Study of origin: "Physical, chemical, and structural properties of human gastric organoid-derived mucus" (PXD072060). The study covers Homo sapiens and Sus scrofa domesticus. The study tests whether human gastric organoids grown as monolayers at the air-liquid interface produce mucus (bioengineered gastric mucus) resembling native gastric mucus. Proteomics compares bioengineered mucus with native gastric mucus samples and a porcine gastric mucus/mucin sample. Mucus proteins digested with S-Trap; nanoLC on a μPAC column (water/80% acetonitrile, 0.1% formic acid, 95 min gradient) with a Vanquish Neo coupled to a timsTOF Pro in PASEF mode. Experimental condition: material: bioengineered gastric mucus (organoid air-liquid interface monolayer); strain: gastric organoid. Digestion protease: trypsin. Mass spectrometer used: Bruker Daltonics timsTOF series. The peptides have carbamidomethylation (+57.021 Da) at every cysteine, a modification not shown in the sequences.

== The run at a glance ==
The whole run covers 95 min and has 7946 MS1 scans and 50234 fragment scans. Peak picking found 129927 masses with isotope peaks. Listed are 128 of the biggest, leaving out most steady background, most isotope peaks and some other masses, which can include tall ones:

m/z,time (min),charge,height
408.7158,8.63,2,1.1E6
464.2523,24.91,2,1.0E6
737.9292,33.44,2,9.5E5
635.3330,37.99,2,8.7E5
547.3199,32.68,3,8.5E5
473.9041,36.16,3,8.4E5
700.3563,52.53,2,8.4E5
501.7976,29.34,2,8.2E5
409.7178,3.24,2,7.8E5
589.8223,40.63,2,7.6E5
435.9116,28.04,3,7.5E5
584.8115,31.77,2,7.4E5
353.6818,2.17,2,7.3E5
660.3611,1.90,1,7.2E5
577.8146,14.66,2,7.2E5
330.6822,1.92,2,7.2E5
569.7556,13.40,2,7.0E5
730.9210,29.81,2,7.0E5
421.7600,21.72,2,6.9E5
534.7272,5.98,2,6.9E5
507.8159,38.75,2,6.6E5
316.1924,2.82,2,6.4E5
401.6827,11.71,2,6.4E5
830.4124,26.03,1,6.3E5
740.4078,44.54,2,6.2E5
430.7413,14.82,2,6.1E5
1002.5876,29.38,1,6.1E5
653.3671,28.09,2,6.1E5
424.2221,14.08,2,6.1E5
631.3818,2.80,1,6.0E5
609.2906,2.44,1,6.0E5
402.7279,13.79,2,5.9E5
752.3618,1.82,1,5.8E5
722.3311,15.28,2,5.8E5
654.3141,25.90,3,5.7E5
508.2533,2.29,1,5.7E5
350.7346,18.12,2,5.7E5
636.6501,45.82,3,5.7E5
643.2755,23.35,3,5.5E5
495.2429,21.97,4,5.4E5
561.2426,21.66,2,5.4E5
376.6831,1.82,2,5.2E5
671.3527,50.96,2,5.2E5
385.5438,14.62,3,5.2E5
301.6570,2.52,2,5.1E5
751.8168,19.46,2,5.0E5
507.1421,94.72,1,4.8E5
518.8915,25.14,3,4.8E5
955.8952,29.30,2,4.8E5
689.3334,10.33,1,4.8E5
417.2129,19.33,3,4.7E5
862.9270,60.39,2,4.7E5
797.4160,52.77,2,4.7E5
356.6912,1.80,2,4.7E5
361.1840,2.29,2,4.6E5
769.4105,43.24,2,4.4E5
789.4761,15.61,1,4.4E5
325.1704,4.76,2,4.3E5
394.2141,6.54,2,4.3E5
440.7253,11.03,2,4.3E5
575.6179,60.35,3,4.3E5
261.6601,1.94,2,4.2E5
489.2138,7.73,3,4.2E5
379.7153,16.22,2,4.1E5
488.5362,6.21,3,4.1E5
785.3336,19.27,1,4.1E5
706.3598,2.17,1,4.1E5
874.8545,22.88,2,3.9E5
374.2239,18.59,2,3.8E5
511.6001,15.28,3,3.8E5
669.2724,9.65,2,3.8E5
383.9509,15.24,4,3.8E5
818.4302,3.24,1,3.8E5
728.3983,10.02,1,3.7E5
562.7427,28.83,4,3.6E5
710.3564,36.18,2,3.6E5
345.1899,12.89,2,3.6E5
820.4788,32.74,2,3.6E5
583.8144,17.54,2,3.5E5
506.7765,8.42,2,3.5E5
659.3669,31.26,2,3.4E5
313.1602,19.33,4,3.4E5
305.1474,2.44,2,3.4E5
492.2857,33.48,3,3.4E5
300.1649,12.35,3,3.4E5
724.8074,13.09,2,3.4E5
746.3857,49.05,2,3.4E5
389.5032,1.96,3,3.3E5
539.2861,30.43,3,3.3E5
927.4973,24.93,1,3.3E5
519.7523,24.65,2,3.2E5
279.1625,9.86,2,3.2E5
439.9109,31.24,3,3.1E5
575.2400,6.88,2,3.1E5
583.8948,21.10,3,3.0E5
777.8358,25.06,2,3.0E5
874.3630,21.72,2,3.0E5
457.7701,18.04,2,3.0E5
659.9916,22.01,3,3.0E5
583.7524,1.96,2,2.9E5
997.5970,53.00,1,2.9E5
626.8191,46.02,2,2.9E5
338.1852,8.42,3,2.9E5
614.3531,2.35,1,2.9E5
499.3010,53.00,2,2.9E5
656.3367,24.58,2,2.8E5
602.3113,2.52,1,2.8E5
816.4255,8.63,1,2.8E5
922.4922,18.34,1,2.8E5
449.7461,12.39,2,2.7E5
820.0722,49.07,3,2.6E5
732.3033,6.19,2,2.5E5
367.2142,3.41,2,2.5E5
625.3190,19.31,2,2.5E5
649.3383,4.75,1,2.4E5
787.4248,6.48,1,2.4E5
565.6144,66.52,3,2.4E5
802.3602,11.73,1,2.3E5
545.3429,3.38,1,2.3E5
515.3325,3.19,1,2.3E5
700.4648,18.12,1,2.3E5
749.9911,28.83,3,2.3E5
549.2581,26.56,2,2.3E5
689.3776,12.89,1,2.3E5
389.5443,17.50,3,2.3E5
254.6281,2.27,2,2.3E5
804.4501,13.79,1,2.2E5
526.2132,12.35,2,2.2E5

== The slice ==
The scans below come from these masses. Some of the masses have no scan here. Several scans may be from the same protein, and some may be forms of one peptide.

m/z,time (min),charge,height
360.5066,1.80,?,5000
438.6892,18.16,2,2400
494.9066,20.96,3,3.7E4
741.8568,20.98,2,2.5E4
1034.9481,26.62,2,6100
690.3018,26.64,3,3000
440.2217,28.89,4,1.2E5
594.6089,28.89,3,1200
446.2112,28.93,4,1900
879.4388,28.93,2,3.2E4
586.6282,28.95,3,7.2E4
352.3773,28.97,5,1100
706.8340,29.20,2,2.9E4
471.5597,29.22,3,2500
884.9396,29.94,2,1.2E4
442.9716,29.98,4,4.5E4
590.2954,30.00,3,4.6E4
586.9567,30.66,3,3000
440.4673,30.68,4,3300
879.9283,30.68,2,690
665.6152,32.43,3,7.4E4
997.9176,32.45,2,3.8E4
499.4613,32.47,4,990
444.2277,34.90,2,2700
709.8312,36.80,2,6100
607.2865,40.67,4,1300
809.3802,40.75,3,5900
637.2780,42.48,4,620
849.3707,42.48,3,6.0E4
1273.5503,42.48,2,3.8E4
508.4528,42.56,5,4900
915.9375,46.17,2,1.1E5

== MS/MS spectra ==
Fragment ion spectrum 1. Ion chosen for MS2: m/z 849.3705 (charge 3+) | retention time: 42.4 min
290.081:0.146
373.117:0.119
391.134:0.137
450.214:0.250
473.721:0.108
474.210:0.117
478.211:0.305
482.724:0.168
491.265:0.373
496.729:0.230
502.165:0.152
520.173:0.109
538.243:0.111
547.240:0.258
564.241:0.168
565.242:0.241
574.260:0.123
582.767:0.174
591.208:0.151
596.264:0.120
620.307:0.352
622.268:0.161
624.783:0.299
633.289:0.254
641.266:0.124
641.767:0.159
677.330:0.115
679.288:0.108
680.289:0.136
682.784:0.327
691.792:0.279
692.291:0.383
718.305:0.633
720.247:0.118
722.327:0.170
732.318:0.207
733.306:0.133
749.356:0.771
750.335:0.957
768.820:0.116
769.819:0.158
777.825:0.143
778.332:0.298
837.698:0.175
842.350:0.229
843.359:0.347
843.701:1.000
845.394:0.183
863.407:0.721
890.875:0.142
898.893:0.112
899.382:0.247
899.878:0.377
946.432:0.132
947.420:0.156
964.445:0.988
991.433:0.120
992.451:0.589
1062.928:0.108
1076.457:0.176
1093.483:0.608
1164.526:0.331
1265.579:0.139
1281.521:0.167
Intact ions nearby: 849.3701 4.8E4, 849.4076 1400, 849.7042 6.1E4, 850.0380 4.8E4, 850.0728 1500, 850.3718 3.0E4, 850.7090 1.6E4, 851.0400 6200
What each peak is: y4+ at 491.265 | y5+ +E at 620.307 | y6+ +E at 749.356 | y8+ +NT at 964.445 | y8++ at 482.724 | y9+ +E at 1093.483 | y9++ at 547.240 | y10+ +A at 1164.526 | y10++ at 582.767 | y11+ +T at 1265.579 | y11++ at 633.289 | y13++ +CE at 777.825 | y14++ +E at 842.350 | y15++ +I at 898.893 | y18++ +GGA at 991.433 | b4+ at 478.211 | b5+ +S at 565.242 | b6+ +G at 622.268 | b7+ +G at 679.288 | b8+ +A at 750.335 | b9+ +I at 863.407 | b10+ +E at 992.451 | b12+ +CE at 1281.521 | y8-H2O+ at 946.432 | y8-NH3+ at 947.420 | y8-H2O++ at 473.721 | y8-NH3++ at 474.210 | y9-NH3+ at 1076.457 | y9-H2O++ at 538.243 | y10-NH3++ at 574.260 | y11-NH3++ at 624.783 | y13-H2O++ at 768.820 | b8-H2O+ at 732.318 | b9-H2O+ at 845.394 | a4+ at 450.214 | a8+ at 722.327 | precursor-H2O+++ at 843.359 | precursor-NH3+++ at 843.701 | internal-EC at 290.081 | internal-ECET at 520.173
Peptide: WSGFSGGAIECETAENTEECIAK (98%)
From: Serotransferrin (TF, Q29443, Bos taurus), a common contaminant

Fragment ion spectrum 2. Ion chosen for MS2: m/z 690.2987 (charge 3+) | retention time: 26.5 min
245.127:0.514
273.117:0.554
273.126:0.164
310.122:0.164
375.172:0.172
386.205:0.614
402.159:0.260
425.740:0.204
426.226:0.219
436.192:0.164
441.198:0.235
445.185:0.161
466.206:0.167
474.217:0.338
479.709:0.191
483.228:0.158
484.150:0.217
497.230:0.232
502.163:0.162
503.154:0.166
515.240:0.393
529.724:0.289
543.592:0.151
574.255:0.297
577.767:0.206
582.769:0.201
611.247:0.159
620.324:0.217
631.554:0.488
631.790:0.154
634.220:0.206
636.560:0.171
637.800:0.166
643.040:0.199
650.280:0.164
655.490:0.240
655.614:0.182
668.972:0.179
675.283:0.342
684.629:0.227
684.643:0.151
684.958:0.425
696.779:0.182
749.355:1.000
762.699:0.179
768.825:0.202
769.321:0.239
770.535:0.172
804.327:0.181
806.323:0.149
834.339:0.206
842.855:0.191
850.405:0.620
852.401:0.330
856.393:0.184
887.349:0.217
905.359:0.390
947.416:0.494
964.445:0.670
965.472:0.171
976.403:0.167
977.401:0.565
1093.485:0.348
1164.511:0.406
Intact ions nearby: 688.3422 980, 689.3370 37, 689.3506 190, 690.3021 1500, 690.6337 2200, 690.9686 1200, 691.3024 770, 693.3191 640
Against scan 1, the neutral mass is about 477.22 Da lighter. The peaks in common include scan 1's y6+, y8+, y9+, y10+ and y10++. Moved by the same mass: scan 1's b8+ to 273.117 (b4+ here), b10+ to 515.240 (b6+ here).
What each peak is: y6+ at 749.355 | y6++ at 375.172 | y7+ +T at 850.405 | y8+ +N at 964.445 | y9+ +E at 1093.485 | y10+ +A at 1164.511 | y10++ at 582.769 | b4+ at 273.117 | b5+ +I at 386.205 | b6+ +E at 515.240 | b7+ +C at 675.283 | b8+ +E at 804.327 | b9+ +T at 905.359 | b10+ +A at 976.403 | y8-NH3+ at 947.416 | y8-NH3++ at 474.217 | y10-NH3++ at 574.255 | y13-H2O++ at 768.825 | y13-NH3++ at 769.321 | b6-H2O+ at 497.230 | b9-H2O+ at 887.349 | a4+ at 245.127 | precursor-NH3+++ at 684.629 | precursor-NH3+++ isotope at 684.958
Peptide: SGGAIECETAENTEECIAK (99%)
From: Serotransferrin (TF, Q29443, Bos taurus), a common contaminant

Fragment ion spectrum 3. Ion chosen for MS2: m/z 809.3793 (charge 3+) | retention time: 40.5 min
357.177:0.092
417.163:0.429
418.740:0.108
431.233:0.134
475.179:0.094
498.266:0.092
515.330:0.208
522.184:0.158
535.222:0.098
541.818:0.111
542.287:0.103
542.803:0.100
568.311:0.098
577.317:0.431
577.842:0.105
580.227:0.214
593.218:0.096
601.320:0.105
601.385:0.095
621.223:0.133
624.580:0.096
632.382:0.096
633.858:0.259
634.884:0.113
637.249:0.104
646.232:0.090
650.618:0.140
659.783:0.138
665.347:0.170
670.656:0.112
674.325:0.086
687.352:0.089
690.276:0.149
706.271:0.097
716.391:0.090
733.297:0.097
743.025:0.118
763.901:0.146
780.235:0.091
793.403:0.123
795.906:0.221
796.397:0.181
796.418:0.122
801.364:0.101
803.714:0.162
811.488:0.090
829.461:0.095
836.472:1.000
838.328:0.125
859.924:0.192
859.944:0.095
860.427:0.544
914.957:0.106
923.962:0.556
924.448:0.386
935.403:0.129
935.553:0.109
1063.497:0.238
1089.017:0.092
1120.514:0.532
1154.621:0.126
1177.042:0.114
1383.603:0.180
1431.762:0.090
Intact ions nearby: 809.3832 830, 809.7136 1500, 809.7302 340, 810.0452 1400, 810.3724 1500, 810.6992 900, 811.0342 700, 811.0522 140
What each peak is: y5+ at 515.330 | y8+ +PSH at 836.472 | y8++ at 418.740 | y9+ +V at 935.553 | y11++ +AM[Oxidation] at 577.317 | y12++ +L at 633.858 | y15++ +ECY at 859.924 | y16++ +Q at 923.962 | y19++ +DDY at 1120.514 | b4+ at 417.163 | b5+ +Y at 580.227 | y11-H2O++ at 568.311 | y16-H2O++ at 914.957 | b6-H2O+ at 690.276 | precursor-NH3+++ at 803.714 | internal-LAM[Oxidation]V at 431.233 | internal-DDYQ at 522.184
Peptide: SVDDYQECYLAM[Oxidation]VPSHAVVAR (90%)
From: Serotransferrin (TF, Q29443, Bos taurus), a common contaminant

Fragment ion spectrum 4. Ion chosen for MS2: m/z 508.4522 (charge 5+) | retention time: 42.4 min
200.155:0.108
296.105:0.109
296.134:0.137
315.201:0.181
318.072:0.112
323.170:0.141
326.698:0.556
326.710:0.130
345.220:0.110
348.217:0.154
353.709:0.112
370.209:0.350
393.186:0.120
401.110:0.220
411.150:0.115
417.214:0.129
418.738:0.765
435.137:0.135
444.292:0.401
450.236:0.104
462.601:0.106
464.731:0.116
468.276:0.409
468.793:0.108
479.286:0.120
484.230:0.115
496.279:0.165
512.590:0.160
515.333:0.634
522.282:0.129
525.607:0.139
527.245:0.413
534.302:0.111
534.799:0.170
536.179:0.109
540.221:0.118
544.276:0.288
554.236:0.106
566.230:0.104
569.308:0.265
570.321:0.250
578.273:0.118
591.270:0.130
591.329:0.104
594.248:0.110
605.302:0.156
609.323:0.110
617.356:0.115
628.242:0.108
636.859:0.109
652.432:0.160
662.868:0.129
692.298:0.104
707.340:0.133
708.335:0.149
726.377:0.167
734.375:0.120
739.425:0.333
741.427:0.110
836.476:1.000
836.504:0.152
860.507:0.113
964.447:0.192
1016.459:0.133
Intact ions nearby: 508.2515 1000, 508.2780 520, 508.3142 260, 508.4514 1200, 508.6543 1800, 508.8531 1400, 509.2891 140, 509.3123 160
Relative to scan 3, this peptide measures about 112.11 Da heavier. Recurring here: that scan's y5+, y8+ and y8++.
What each peak is: y3+ +VAR at 345.220 | y4+ +V at 444.292 | y5+ +A at 515.333 | y6++ +H at 326.698 | y7+ +S at 739.425 | y7++ at 370.209 | y8+ +P at 836.476 | y8++ at 418.738 | y9++ +V at 468.276 | y11++ +AM at 569.308 | b3+ +KSV at 315.201 | b5-H2O+ at 527.245 | b11-H2O++ at 692.298 | internal-SHA at 296.134 | internal-PSHA at 393.186 | internal-ECYL at 566.230
Peptide: KSVDDYQECYLAMVPSHAVVAR (90%)
From: Serotransferrin (TF, Q29443, Bos taurus), a common contaminant

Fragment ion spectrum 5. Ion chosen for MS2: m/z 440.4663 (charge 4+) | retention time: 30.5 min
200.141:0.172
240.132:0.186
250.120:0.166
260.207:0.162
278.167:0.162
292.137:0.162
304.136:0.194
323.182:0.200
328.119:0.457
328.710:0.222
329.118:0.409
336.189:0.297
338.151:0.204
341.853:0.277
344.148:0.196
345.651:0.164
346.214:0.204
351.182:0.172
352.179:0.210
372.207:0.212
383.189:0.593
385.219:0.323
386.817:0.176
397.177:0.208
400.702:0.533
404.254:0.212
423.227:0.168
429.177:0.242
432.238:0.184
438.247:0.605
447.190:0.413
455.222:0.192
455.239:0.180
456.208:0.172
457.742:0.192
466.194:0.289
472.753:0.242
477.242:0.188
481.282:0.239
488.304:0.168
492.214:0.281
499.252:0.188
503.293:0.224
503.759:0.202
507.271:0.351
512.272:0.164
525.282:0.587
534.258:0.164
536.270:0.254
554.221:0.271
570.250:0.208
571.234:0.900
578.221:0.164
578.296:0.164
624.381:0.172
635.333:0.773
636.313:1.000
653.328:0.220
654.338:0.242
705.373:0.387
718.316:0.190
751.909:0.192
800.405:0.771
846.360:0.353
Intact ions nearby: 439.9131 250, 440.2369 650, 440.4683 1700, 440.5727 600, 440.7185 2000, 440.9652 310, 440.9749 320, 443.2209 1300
What each peak is: y4+ at 438.247 | y5+ +S at 525.282 | y6+ +Q at 653.328 | y7+ +F at 800.405 | y7++ at 400.702 | b4+ at 456.208 | b5+ +N[Deamidated] at 571.234 | b6+ +F at 718.316 | b7+ +Q at 846.360 | y3-H2O+ at 323.182 | y5-H2O+ at 507.271 | y6-H2O+ at 635.333 | y6-NH3+ at 636.313 | y9-H2O++ at 512.272
Peptide: DKPDN[Deamidated]FQLFQSPHGK (85%); else DKPDNFQ[Deamidated]LFQSPHGK (15%)
From: Serotransferrin (TF, Q29443, Bos taurus), a common contaminant

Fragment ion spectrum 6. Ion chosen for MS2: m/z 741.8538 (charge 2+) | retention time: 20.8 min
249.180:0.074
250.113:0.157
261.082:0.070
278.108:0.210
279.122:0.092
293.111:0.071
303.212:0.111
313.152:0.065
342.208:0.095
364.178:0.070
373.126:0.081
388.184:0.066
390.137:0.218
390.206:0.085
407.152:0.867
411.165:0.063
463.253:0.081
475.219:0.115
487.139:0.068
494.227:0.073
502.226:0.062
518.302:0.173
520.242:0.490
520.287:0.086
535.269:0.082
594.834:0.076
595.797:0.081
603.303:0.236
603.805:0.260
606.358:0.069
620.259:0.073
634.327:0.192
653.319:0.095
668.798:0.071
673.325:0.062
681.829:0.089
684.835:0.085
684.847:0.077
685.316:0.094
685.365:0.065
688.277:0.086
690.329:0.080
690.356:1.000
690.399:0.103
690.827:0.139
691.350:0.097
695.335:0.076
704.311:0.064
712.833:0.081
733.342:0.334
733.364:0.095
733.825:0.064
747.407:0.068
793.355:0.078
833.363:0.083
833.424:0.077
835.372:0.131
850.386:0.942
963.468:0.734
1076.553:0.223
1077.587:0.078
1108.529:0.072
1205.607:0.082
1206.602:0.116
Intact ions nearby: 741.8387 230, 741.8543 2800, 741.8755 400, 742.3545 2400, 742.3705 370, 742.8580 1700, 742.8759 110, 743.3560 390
What each peak is: y2+ +RK at 303.212 | y4+ +NT at 518.302 | y6+ +GD at 690.356 | y8+ +LC at 963.468 | y9+ +L at 1076.553 | y10+ +E at 1205.607 | y10++ at 603.303 | y11++ +Y at 684.835 | b2+ +NY at 278.108 | b3+ +E at 407.152 | b4+ +L at 520.242 | b6+ +LC at 793.355 | b7+ +G at 850.386 | b11++ at 668.798 | y6-NH3+ at 673.325 | b3-NH3+ at 390.137 | b4-H2O+ at 502.226 | b7-NH3+ at 833.363 | precursor-NH3++ at 733.342 | internal-YE at 293.111 | y10++ isotope at 603.805 | y10+ isotope at 1206.602
Peptide: NYELLCGDNTRK (99%)
From: Serotransferrin (TF, Q29443, Bos taurus), a common contaminant

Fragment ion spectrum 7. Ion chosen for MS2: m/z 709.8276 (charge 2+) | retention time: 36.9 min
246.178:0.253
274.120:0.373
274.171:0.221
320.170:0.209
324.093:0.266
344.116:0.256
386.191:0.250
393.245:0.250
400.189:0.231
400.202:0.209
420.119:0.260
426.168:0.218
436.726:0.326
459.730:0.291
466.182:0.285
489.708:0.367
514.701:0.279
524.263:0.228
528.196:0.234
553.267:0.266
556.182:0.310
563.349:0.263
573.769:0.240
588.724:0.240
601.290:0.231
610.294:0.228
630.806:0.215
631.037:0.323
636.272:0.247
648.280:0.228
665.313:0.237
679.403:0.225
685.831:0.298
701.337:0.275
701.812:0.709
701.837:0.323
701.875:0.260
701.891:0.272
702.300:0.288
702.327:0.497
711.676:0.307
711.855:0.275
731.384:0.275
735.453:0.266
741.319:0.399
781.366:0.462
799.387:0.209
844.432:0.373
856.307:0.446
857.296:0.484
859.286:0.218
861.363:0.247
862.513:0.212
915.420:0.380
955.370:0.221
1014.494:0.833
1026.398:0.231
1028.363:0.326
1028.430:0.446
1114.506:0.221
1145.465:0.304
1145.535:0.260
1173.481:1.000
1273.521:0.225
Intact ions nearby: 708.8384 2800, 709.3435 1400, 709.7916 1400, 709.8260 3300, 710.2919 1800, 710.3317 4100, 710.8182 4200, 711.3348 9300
What each peak is: y2+ +VK at 246.178 | y3+ +F at 393.245 | y5+ +VA at 563.349 | y10+ at 1014.494 | y11+ +M at 1145.535 | b2+ +CL at 274.120 | b4+ +ME[Cation:Na] at 556.182 | b8+ at 856.307 | b9+ +V at 955.370 | b10+ +A at 1026.398 | b11+ +F at 1173.481 | a11+ at 1145.465
Peptide: CLMEGAGDVAFVK and a sodium ion in place of a proton (+21.982 Da), position not fixed by the fragments (90%)
From: Serotransferrin (TF, Q29443, Bos taurus), a common contaminant

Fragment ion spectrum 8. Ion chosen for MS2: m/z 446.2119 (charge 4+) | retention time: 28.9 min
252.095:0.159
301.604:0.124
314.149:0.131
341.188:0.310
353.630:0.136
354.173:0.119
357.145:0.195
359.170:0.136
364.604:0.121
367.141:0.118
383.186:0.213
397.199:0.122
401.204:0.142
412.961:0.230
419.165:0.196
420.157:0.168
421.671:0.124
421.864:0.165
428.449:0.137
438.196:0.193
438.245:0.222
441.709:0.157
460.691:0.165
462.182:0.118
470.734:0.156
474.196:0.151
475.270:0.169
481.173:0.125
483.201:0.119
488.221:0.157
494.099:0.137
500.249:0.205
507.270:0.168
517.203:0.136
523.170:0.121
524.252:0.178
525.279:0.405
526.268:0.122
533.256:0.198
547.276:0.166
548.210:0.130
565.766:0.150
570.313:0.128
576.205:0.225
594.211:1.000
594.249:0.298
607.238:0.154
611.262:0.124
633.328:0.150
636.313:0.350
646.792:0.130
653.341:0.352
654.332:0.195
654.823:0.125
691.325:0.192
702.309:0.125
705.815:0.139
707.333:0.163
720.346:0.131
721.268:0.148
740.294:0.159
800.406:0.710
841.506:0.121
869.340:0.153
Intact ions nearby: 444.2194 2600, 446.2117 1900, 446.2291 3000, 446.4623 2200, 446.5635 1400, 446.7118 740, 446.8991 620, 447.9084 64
Relative to scan 5, this peptide measures about 22.98 Da heavier. Recurring here: that scan's y4+, y5+, y6+ and y7+. Shifted by that mass: scan 5's b5+ to 594.211, b7+ to 869.340.
What each peak is: y4+ at 438.245 | y5+ +S at 525.279 | y6+ +Q at 653.341 | y7+ +F at 800.406 | b5+ at 594.211 | b7+ +FQ at 869.340 | y5-H2O+ at 507.270 | y6-NH3+ at 636.313 | b5-H2O+ at 576.205 | b8-NH3++ at 483.201 | precursor-H2O++++ at 441.709
Peptide: DKPDNFQLFQSPHGK plus an aluminium ion in place of three protons (+23.958 Da), site not determined (90%)
From: Serotransferrin (TF, Q29443, Bos taurus), a common contaminant

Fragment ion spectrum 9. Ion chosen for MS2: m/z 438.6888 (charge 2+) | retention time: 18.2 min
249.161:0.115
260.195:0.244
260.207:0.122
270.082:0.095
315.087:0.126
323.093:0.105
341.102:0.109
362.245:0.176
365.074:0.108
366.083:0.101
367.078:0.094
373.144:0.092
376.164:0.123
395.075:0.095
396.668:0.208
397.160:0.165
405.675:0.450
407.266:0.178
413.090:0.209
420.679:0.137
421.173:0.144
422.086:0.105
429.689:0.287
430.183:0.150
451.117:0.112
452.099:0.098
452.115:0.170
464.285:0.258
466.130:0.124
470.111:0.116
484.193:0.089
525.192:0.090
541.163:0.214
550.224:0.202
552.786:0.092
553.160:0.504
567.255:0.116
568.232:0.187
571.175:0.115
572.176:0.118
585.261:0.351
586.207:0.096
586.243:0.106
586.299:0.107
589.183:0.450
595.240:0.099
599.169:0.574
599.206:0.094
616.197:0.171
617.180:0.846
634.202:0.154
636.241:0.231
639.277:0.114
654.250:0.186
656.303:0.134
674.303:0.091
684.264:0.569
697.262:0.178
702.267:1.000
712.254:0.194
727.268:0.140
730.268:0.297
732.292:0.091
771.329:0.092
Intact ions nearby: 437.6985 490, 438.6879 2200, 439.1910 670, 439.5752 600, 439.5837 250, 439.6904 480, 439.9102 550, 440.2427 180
What each peak is: y2+ +LK at 260.195 | y3+ +F at 407.266 | y4+ +G at 464.285 | y6+ +AD[Cation:Al] at 674.303 | b4+ at 413.090 | b5+ +G at 470.111 | b6+ +F at 617.180 | b7+ +L at 730.268 | y5-H2O+ at 585.261 | y5-NH3+ at 586.243 | y6-H2O+ at 656.303 | b4-H2O+ at 395.075 | b5-H2O+ at 452.099 | b6-H2O+ at 599.169 | b7-H2O+ at 712.254 | a6+ at 589.183 | a7+ at 702.267 | precursor-H2O++ at 429.689
Peptide: DSADGFLK with an aluminium ion in place of three protons (+23.958 Da) (unlocalised) (90%)
From: Serotransferrin (TF, Q29443, Bos taurus), a common contaminant

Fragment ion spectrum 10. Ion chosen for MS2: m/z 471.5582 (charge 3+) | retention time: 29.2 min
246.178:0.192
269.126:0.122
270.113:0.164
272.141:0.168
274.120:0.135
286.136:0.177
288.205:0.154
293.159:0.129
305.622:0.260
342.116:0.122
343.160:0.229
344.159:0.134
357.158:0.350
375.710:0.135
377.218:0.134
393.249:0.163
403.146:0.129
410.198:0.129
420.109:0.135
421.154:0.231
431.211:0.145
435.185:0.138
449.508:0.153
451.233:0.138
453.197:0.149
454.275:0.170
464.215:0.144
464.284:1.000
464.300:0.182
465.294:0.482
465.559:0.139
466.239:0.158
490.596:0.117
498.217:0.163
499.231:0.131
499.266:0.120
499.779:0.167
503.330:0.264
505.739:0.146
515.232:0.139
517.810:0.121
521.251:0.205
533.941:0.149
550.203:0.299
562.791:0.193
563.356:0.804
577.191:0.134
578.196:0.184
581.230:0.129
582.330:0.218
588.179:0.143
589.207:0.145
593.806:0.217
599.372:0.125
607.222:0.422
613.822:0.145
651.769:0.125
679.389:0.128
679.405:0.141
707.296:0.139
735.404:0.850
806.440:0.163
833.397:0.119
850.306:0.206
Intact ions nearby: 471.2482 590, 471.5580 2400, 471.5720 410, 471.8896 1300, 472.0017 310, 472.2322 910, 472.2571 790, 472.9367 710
Relative to scan 7, the neutral mass is about 5.99 Da lighter. Shared peaks include that scan's b2+, y2+, y3+ and y5+. Moved by the same mass: that scan's b4+ to 550.203, b8+ to 850.306.
What each peak is: y2+ +VK at 246.178 | y3+ +F at 393.249 | y4+ +A at 464.284 | y5+ +V at 563.356 | y7+ +GD at 735.404 | y8+ +A at 806.440 | b2+ +CL at 274.120 | b3+ +M[Oxidation] at 421.154 | b4+ +E at 550.203 | b5+ +G at 607.222 | b8+ +AGD at 850.306 | b3-CH4SO+ at 357.158 | b3-H2O+ at 403.146 | b5-H2O+ at 589.207 | precursor-H2O+++ at 465.559 | internal-AGDV at 343.160
Peptide: CLM[Oxidation]EGAGDVAFVK (99%)
From: Serotransferrin (TF, Q29443, Bos taurus), a common contaminant

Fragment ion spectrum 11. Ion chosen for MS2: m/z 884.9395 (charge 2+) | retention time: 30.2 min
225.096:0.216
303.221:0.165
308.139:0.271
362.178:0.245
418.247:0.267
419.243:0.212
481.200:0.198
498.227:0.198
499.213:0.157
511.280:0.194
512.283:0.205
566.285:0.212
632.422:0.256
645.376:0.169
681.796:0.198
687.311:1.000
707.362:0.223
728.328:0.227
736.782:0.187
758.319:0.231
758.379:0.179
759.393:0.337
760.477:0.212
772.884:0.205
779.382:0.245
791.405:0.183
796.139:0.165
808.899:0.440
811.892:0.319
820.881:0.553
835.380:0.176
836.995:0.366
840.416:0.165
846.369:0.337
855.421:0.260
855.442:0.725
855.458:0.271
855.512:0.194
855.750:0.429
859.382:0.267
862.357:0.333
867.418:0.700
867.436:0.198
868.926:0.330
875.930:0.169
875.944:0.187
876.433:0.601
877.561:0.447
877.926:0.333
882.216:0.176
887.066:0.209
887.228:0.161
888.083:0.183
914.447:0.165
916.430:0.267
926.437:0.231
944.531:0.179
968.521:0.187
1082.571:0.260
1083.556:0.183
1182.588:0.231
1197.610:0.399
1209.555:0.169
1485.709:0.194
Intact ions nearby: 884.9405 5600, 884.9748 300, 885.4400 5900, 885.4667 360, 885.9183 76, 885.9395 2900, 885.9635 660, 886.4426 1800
What each peak is: y2+ +RK at 303.221 | y3+ +D at 418.247 | y6+ +NPE at 758.379 | y7+ +P at 855.442 | y8+ +L at 968.521 | y9+ +N at 1082.571 | y10+ +D at 1197.610 | y13++ +TVF at 772.884 | b2+ +HS at 225.096 | b6+ at 687.311 | b8+ +NL at 914.447 | b14++ at 811.892 | b3-H2O+ at 308.139 | precursor-H2O++ at 875.930 | precursor-NH3++ at 876.433 | internal-VFD at 362.178
Peptide: HSTVFDNLPNPEDRK (99%)
From: Serotransferrin (TF, Q29443, Bos taurus), a common contaminant

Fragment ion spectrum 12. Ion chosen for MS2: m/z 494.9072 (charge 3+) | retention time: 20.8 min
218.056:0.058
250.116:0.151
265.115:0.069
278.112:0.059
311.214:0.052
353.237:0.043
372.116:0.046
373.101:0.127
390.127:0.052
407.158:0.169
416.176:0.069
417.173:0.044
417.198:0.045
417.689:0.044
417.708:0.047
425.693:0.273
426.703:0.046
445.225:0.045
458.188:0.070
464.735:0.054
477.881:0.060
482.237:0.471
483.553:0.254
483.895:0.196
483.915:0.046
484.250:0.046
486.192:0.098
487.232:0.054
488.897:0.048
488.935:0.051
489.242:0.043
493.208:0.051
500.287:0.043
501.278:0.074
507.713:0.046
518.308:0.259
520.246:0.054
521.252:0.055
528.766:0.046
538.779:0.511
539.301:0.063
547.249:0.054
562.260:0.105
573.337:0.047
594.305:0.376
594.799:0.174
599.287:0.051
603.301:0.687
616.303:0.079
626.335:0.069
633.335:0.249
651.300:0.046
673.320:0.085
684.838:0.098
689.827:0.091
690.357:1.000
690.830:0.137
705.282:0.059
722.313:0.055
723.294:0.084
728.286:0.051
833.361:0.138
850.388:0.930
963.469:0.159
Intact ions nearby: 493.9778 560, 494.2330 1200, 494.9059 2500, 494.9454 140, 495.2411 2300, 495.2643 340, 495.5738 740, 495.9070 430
Same neutral mass as scan 6, at another charge and at about the same time. Recurring here: that scan's b3+, b4+, b7+, y4+, y6+, y8+, y10++ and y11++.
What each peak is: y4+ at 518.308 | y6+ +GD at 690.357 | y7++ +C at 425.693 | y8+ +L at 963.469 | y8++ at 482.237 | y9++ +L at 538.779 | y10++ +E at 603.301 | y11++ +Y at 684.838 | b2+ +NY at 278.112 | b3+ +E at 407.158 | b4+ +L at 520.246 | b5+ +L at 633.335 | b7+ +CG at 850.388 | y4-H2O+ at 500.287 | y4-NH3+ at 501.278 | y6-NH3+ at 673.320 | y10-H2O++ at 594.305 | y10-NH3++ at 594.799 | b3-NH3+ at 390.127 | b5-NH3+ at 616.303 | b7-NH3+ at 833.361 | a2+ at 250.116 | precursor-H2O+++ at 488.897
Peptide: NYELLCGDNTRK (99%)
From: Serotransferrin (TF, Q29443, Bos taurus), a common contaminant

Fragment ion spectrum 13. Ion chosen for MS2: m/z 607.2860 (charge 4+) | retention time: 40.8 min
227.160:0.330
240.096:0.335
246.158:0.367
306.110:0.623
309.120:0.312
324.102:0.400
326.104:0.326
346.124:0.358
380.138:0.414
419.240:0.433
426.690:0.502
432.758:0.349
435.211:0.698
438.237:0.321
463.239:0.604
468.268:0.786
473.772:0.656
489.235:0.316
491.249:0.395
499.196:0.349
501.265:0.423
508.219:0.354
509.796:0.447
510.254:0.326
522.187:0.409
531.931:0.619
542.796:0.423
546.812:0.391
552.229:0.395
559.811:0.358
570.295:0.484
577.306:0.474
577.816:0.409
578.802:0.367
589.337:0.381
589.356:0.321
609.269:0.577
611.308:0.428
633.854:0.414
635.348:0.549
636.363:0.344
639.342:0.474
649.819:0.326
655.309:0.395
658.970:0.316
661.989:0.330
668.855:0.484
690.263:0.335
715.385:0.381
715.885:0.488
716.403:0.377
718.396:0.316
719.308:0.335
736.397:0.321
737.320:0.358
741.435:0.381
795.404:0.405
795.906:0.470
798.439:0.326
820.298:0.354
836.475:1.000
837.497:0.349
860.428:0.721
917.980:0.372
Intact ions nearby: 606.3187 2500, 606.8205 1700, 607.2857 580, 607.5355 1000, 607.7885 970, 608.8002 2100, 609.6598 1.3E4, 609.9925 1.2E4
Same neutral mass as scan 3, in a different charge state and at about the same time. Recurring here: that scan's y8+, y11++ and y12++.
What each peak is: y2+ +AR at 246.158 | y8+ at 836.475 | y9++ +V at 468.268 | y11++ +AM[Oxidation] at 577.306 | y12++ +L at 633.854 | y13++ +Y at 715.385 | y14++ +C at 795.404 | b6-H2O+ at 690.263 | b7-NH3+ at 820.298 | y13++ isotope at 715.885 | y14++ isotope at 795.906
Peptide: SVDDYQECYLAM[Oxidation]VPSHAVVAR (90%)
From: Serotransferrin (TF, Q29443, Bos taurus), a common contaminant

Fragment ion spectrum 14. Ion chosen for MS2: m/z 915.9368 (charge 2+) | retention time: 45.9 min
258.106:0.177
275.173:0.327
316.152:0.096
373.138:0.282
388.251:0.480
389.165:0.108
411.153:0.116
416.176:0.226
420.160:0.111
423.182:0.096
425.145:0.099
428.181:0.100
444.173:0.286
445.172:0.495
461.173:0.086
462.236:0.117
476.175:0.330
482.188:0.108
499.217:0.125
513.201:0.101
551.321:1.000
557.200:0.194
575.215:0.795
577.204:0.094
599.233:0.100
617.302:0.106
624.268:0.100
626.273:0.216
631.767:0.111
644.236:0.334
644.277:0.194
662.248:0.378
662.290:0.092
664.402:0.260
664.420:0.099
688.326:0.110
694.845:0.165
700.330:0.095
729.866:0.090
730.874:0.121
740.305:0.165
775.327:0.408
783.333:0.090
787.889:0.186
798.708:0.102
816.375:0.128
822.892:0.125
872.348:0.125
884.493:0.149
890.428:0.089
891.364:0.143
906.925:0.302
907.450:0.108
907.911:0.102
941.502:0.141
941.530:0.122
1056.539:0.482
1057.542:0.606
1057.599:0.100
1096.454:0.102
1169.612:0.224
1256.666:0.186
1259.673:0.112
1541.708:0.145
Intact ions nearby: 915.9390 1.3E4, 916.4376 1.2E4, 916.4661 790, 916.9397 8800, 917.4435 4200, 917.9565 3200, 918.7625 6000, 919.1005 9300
What each peak is: y3+ +AGK at 275.173 | y4+ +I at 388.251 | y5+ +Y at 551.321 | y6+ +I at 664.402 | y8+ +GY at 884.493 | y9+ +G at 941.502 | y10+ +D at 1056.539 | y11+ +L at 1169.612 | y12+ +S at 1256.666 | y14++ +AM at 729.866 | y16++ +AD at 822.892 | b3+ +GEA at 258.106 | b4+ +D at 373.138 | b5+ +A at 444.173 | b6+ +M at 575.215 | b7+ +S at 662.248 | b8+ +L at 775.327 | b6-H2O+ at 557.200 | b7-H2O+ at 644.236 | b9-H2O+ at 872.348 | a5+ at 416.176 | precursor-H2O++ at 906.925 | internal-SLD at 316.152 | y10+ isotope at 1057.542
Peptide: GEADAMSLDGGYIYIAGK (50%); else GEADAMSLDGGYLYIAGK (50%)
From: Serotransferrin (TF, Q29443, Bos taurus), a common contaminant

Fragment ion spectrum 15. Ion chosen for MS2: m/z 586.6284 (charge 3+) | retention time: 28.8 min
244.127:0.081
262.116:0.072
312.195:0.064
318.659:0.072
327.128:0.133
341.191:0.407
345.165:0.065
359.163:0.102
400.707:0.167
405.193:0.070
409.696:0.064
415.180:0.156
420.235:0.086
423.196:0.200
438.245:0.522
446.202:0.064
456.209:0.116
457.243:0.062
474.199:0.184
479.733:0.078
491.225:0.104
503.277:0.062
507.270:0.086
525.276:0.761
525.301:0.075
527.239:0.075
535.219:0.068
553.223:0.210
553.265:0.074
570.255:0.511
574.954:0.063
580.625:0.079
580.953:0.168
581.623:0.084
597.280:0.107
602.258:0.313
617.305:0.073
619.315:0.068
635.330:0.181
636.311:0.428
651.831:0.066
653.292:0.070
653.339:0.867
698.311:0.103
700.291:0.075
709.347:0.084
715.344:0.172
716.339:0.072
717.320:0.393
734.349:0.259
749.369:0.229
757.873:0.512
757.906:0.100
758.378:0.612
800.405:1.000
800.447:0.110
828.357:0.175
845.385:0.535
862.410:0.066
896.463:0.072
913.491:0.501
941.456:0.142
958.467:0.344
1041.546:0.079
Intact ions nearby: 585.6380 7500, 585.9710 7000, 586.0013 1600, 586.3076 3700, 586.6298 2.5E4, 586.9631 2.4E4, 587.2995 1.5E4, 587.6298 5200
Against scan 5, the neutral mass is about 0.97 Da lighter. Recurring here: that scan's b4+, y4+, y5+, y6+, y7+ and y7++. Moved by the same mass: scan 5's b5+ to 570.255, b7+ to 845.385.
What each peak is: y3+ +HGK at 341.191 | y4+ +P at 438.245 | y5+ +S at 525.276 | y6+ +Q at 653.339 | y7+ +F at 800.405 | y7++ at 400.707 | y8+ +L at 913.491 | y8++ at 457.243 | y9+ +Q at 1041.546 | y11++ +NF at 651.831 | y13++ +PD at 757.873 | b2+ +DK at 244.127 | b4+ +PD at 456.209 | b5+ +N at 570.255 | b6+ +F at 717.320 | b6++ at 359.163 | b7+ +Q at 845.385 | b7++ at 423.196 | b8+ +L at 958.467 | b8++ at 479.733 | b9++ +F at 553.265 | b10++ +Q at 617.305 | b12++ +SP at 709.347 | y4-H2O+ at 420.235 | y5-H2O+ at 507.270 | y6-H2O+ at 635.330 | y6-NH3+ at 636.311 | y6-NH3++ at 318.659 | y8-NH3+ at 896.463 | y13-NH3++ at 749.369 | b5-NH3+ at 553.223 | b6-NH3+ at 700.291 | b7-NH3+ at 828.357 | precursor-H2O+++ at 580.625 | precursor-NH3+++ at 580.953 | internal-NF at 262.116 | internal-PDN at 327.128 | internal-PDNF at 474.199 | internal-PDNFQ at 602.258 | internal-PDNFQL at 715.344 | y13++ isotope at 758.378
Peptide: DKPDNFQLFQSPHGK (99%)
From: Serotransferrin (TF, Q29443, Bos taurus), a common contaminant

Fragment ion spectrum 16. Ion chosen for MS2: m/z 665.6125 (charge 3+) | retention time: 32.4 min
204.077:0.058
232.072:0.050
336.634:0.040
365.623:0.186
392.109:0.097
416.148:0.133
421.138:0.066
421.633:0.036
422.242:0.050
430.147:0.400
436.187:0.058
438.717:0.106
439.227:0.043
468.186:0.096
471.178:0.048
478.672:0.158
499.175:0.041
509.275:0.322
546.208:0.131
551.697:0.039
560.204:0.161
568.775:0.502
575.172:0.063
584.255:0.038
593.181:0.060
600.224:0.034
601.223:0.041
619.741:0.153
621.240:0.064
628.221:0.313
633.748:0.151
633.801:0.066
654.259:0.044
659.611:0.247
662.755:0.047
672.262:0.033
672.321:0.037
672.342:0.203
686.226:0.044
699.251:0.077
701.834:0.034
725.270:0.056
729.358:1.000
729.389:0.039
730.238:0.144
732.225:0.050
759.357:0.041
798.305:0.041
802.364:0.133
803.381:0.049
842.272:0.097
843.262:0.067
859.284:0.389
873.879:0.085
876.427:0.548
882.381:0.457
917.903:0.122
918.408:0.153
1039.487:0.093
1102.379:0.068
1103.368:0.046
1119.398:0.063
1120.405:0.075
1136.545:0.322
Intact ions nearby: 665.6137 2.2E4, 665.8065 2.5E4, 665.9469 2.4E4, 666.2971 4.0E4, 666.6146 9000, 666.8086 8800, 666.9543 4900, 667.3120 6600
What each peak is: y4+ at 422.242 | y5+ +S at 509.275 | y6+ +Y at 672.342 | y7+ +G at 729.358 | y8+ +F at 876.427 | y8++ at 438.717 | y9+ +Y at 1039.487 | y10+ +P at 1136.545 | y10++ at 568.775 | y12++ +HE at 701.834 | y14++ +SN at 802.364 | y15++ +C at 882.381 | y16++ +A at 917.903 | b2+ +CA at 232.072 | b3+ +C at 392.109 | b5+ +SN at 593.181 | b6+ +H at 730.238 | b6++ at 365.623 | b7+ +E at 859.284 | b7++ at 430.147 | b8++ +P at 478.672 | b9+ +Y at 1119.398 | b9++ at 560.204 | b5-H2O+ at 575.172 | b7-H2O++ at 421.138 | b7-NH3++ at 421.633 | b9-NH3+ at 1102.379 | b9-NH3++ at 551.697 | a2+ at 204.077 | precursor-H2O+++ at 659.611 | internal-SNHE at 468.186 | internal-CSNH at 499.175 | y16++ isotope at 918.408 | b9+ isotope at 1120.405
Peptide: CACSNHEPYFGYSGAFK (99%)
From: Serotransferrin (TF, Q29443, Bos taurus), a common contaminant

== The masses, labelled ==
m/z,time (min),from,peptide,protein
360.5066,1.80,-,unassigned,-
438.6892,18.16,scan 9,DSADGFLK + an aluminium ion in place of three protons (+23.958 Da) (site open),"TF of Bos taurus, a contaminant"
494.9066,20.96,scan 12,NYELLCGDNTRK,"TF of Bos taurus, a contaminant"
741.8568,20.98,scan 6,NYELLCGDNTRK,"TF of Bos taurus, a contaminant"
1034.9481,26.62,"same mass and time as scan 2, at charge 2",SGGAIECETAENTEECIAK,"TF of Bos taurus, a contaminant"
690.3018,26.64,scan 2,SGGAIECETAENTEECIAK,"TF of Bos taurus, a contaminant"
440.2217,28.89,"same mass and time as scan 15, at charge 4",DKPDNFQLFQSPHGK,"TF of Bos taurus, a contaminant"
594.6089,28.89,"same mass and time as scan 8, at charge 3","DKPDNFQLFQSPHGK and an aluminium ion in place of three protons (+23.958 Da), position not fixed by the fragments","TF of Bos taurus, a contaminant"
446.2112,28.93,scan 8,DKPDNFQLFQSPHGK with an aluminium ion in place of three protons (+23.958 Da) (unlocalised),"TF of Bos taurus, a contaminant"
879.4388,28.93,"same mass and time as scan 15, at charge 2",DKPDNFQLFQSPHGK,"TF of Bos taurus, a contaminant"
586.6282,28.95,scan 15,DKPDNFQLFQSPHGK,"TF of Bos taurus, a contaminant"
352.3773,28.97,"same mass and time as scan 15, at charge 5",DKPDNFQLFQSPHGK,"TF of Bos taurus, a contaminant"
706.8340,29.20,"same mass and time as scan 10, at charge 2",CLM[Oxidation]EGAGDVAFVK,"TF of Bos taurus, a contaminant"
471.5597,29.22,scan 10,CLM[Oxidation]EGAGDVAFVK,"TF of Bos taurus, a contaminant"
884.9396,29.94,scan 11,HSTVFDNLPNPEDRK,"TF of Bos taurus, a contaminant"
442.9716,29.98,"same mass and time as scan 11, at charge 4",HSTVFDNLPNPEDRK,"TF of Bos taurus, a contaminant"
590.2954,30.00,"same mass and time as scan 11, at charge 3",HSTVFDNLPNPEDRK,"TF of Bos taurus, a contaminant"
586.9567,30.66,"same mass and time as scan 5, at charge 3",DKPDN[Deamidated]FQLFQSPHGK (site uncertain),"TF of Bos taurus, a contaminant"
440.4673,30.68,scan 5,DKPDN[Deamidated]FQLFQSPHGK (site uncertain),"TF of Bos taurus, a contaminant"
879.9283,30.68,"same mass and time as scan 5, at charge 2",DKPDN[Deamidated]FQLFQSPHGK (site uncertain),"TF of Bos taurus, a contaminant"
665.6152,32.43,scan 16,CACSNHEPYFGYSGAFK,"TF of Bos taurus, a contaminant"
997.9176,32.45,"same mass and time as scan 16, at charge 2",CACSNHEPYFGYSGAFK,"TF of Bos taurus, a contaminant"
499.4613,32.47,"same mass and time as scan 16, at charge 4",CACSNHEPYFGYSGAFK,"TF of Bos taurus, a contaminant"
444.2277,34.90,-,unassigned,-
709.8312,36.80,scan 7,"CLMEGAGDVAFVK, carrying a sodium ion in place of a proton (+21.982 Da) at an undetermined site","TF of Bos taurus, a contaminant"
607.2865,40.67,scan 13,SVDDYQECYLAM[Oxidation]VPSHAVVAR,"TF of Bos taurus, a contaminant"
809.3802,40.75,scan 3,SVDDYQECYLAM[Oxidation]VPSHAVVAR,"TF of Bos taurus, a contaminant"
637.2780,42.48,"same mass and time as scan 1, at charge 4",WSGFSGGAIECETAENTEECIAK,"TF of Bos taurus, a contaminant"
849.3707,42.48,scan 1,WSGFSGGAIECETAENTEECIAK,"TF of Bos taurus, a contaminant"
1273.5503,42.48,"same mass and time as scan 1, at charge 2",WSGFSGGAIECETAENTEECIAK,"TF of Bos taurus, a contaminant"
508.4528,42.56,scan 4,KSVDDYQECYLAMVPSHAVVAR,"TF of Bos taurus, a contaminant"
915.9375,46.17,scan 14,GEADAMSLDGGYIYIAGK (I or L uncertain),"TF of Bos taurus, a contaminant"

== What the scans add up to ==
- Scans 1, 2, 3, 4, 5, 6, 7, 8, 9, 10, 11, 12, 13, 14, 15 and 16: 11 peptides of Serotransferrin (TF, Q29443, Bos taurus), a common contaminant. These scans cover residues 200-277, 300-314, 320-327, 380-402 and 406-423 of its 704 residues.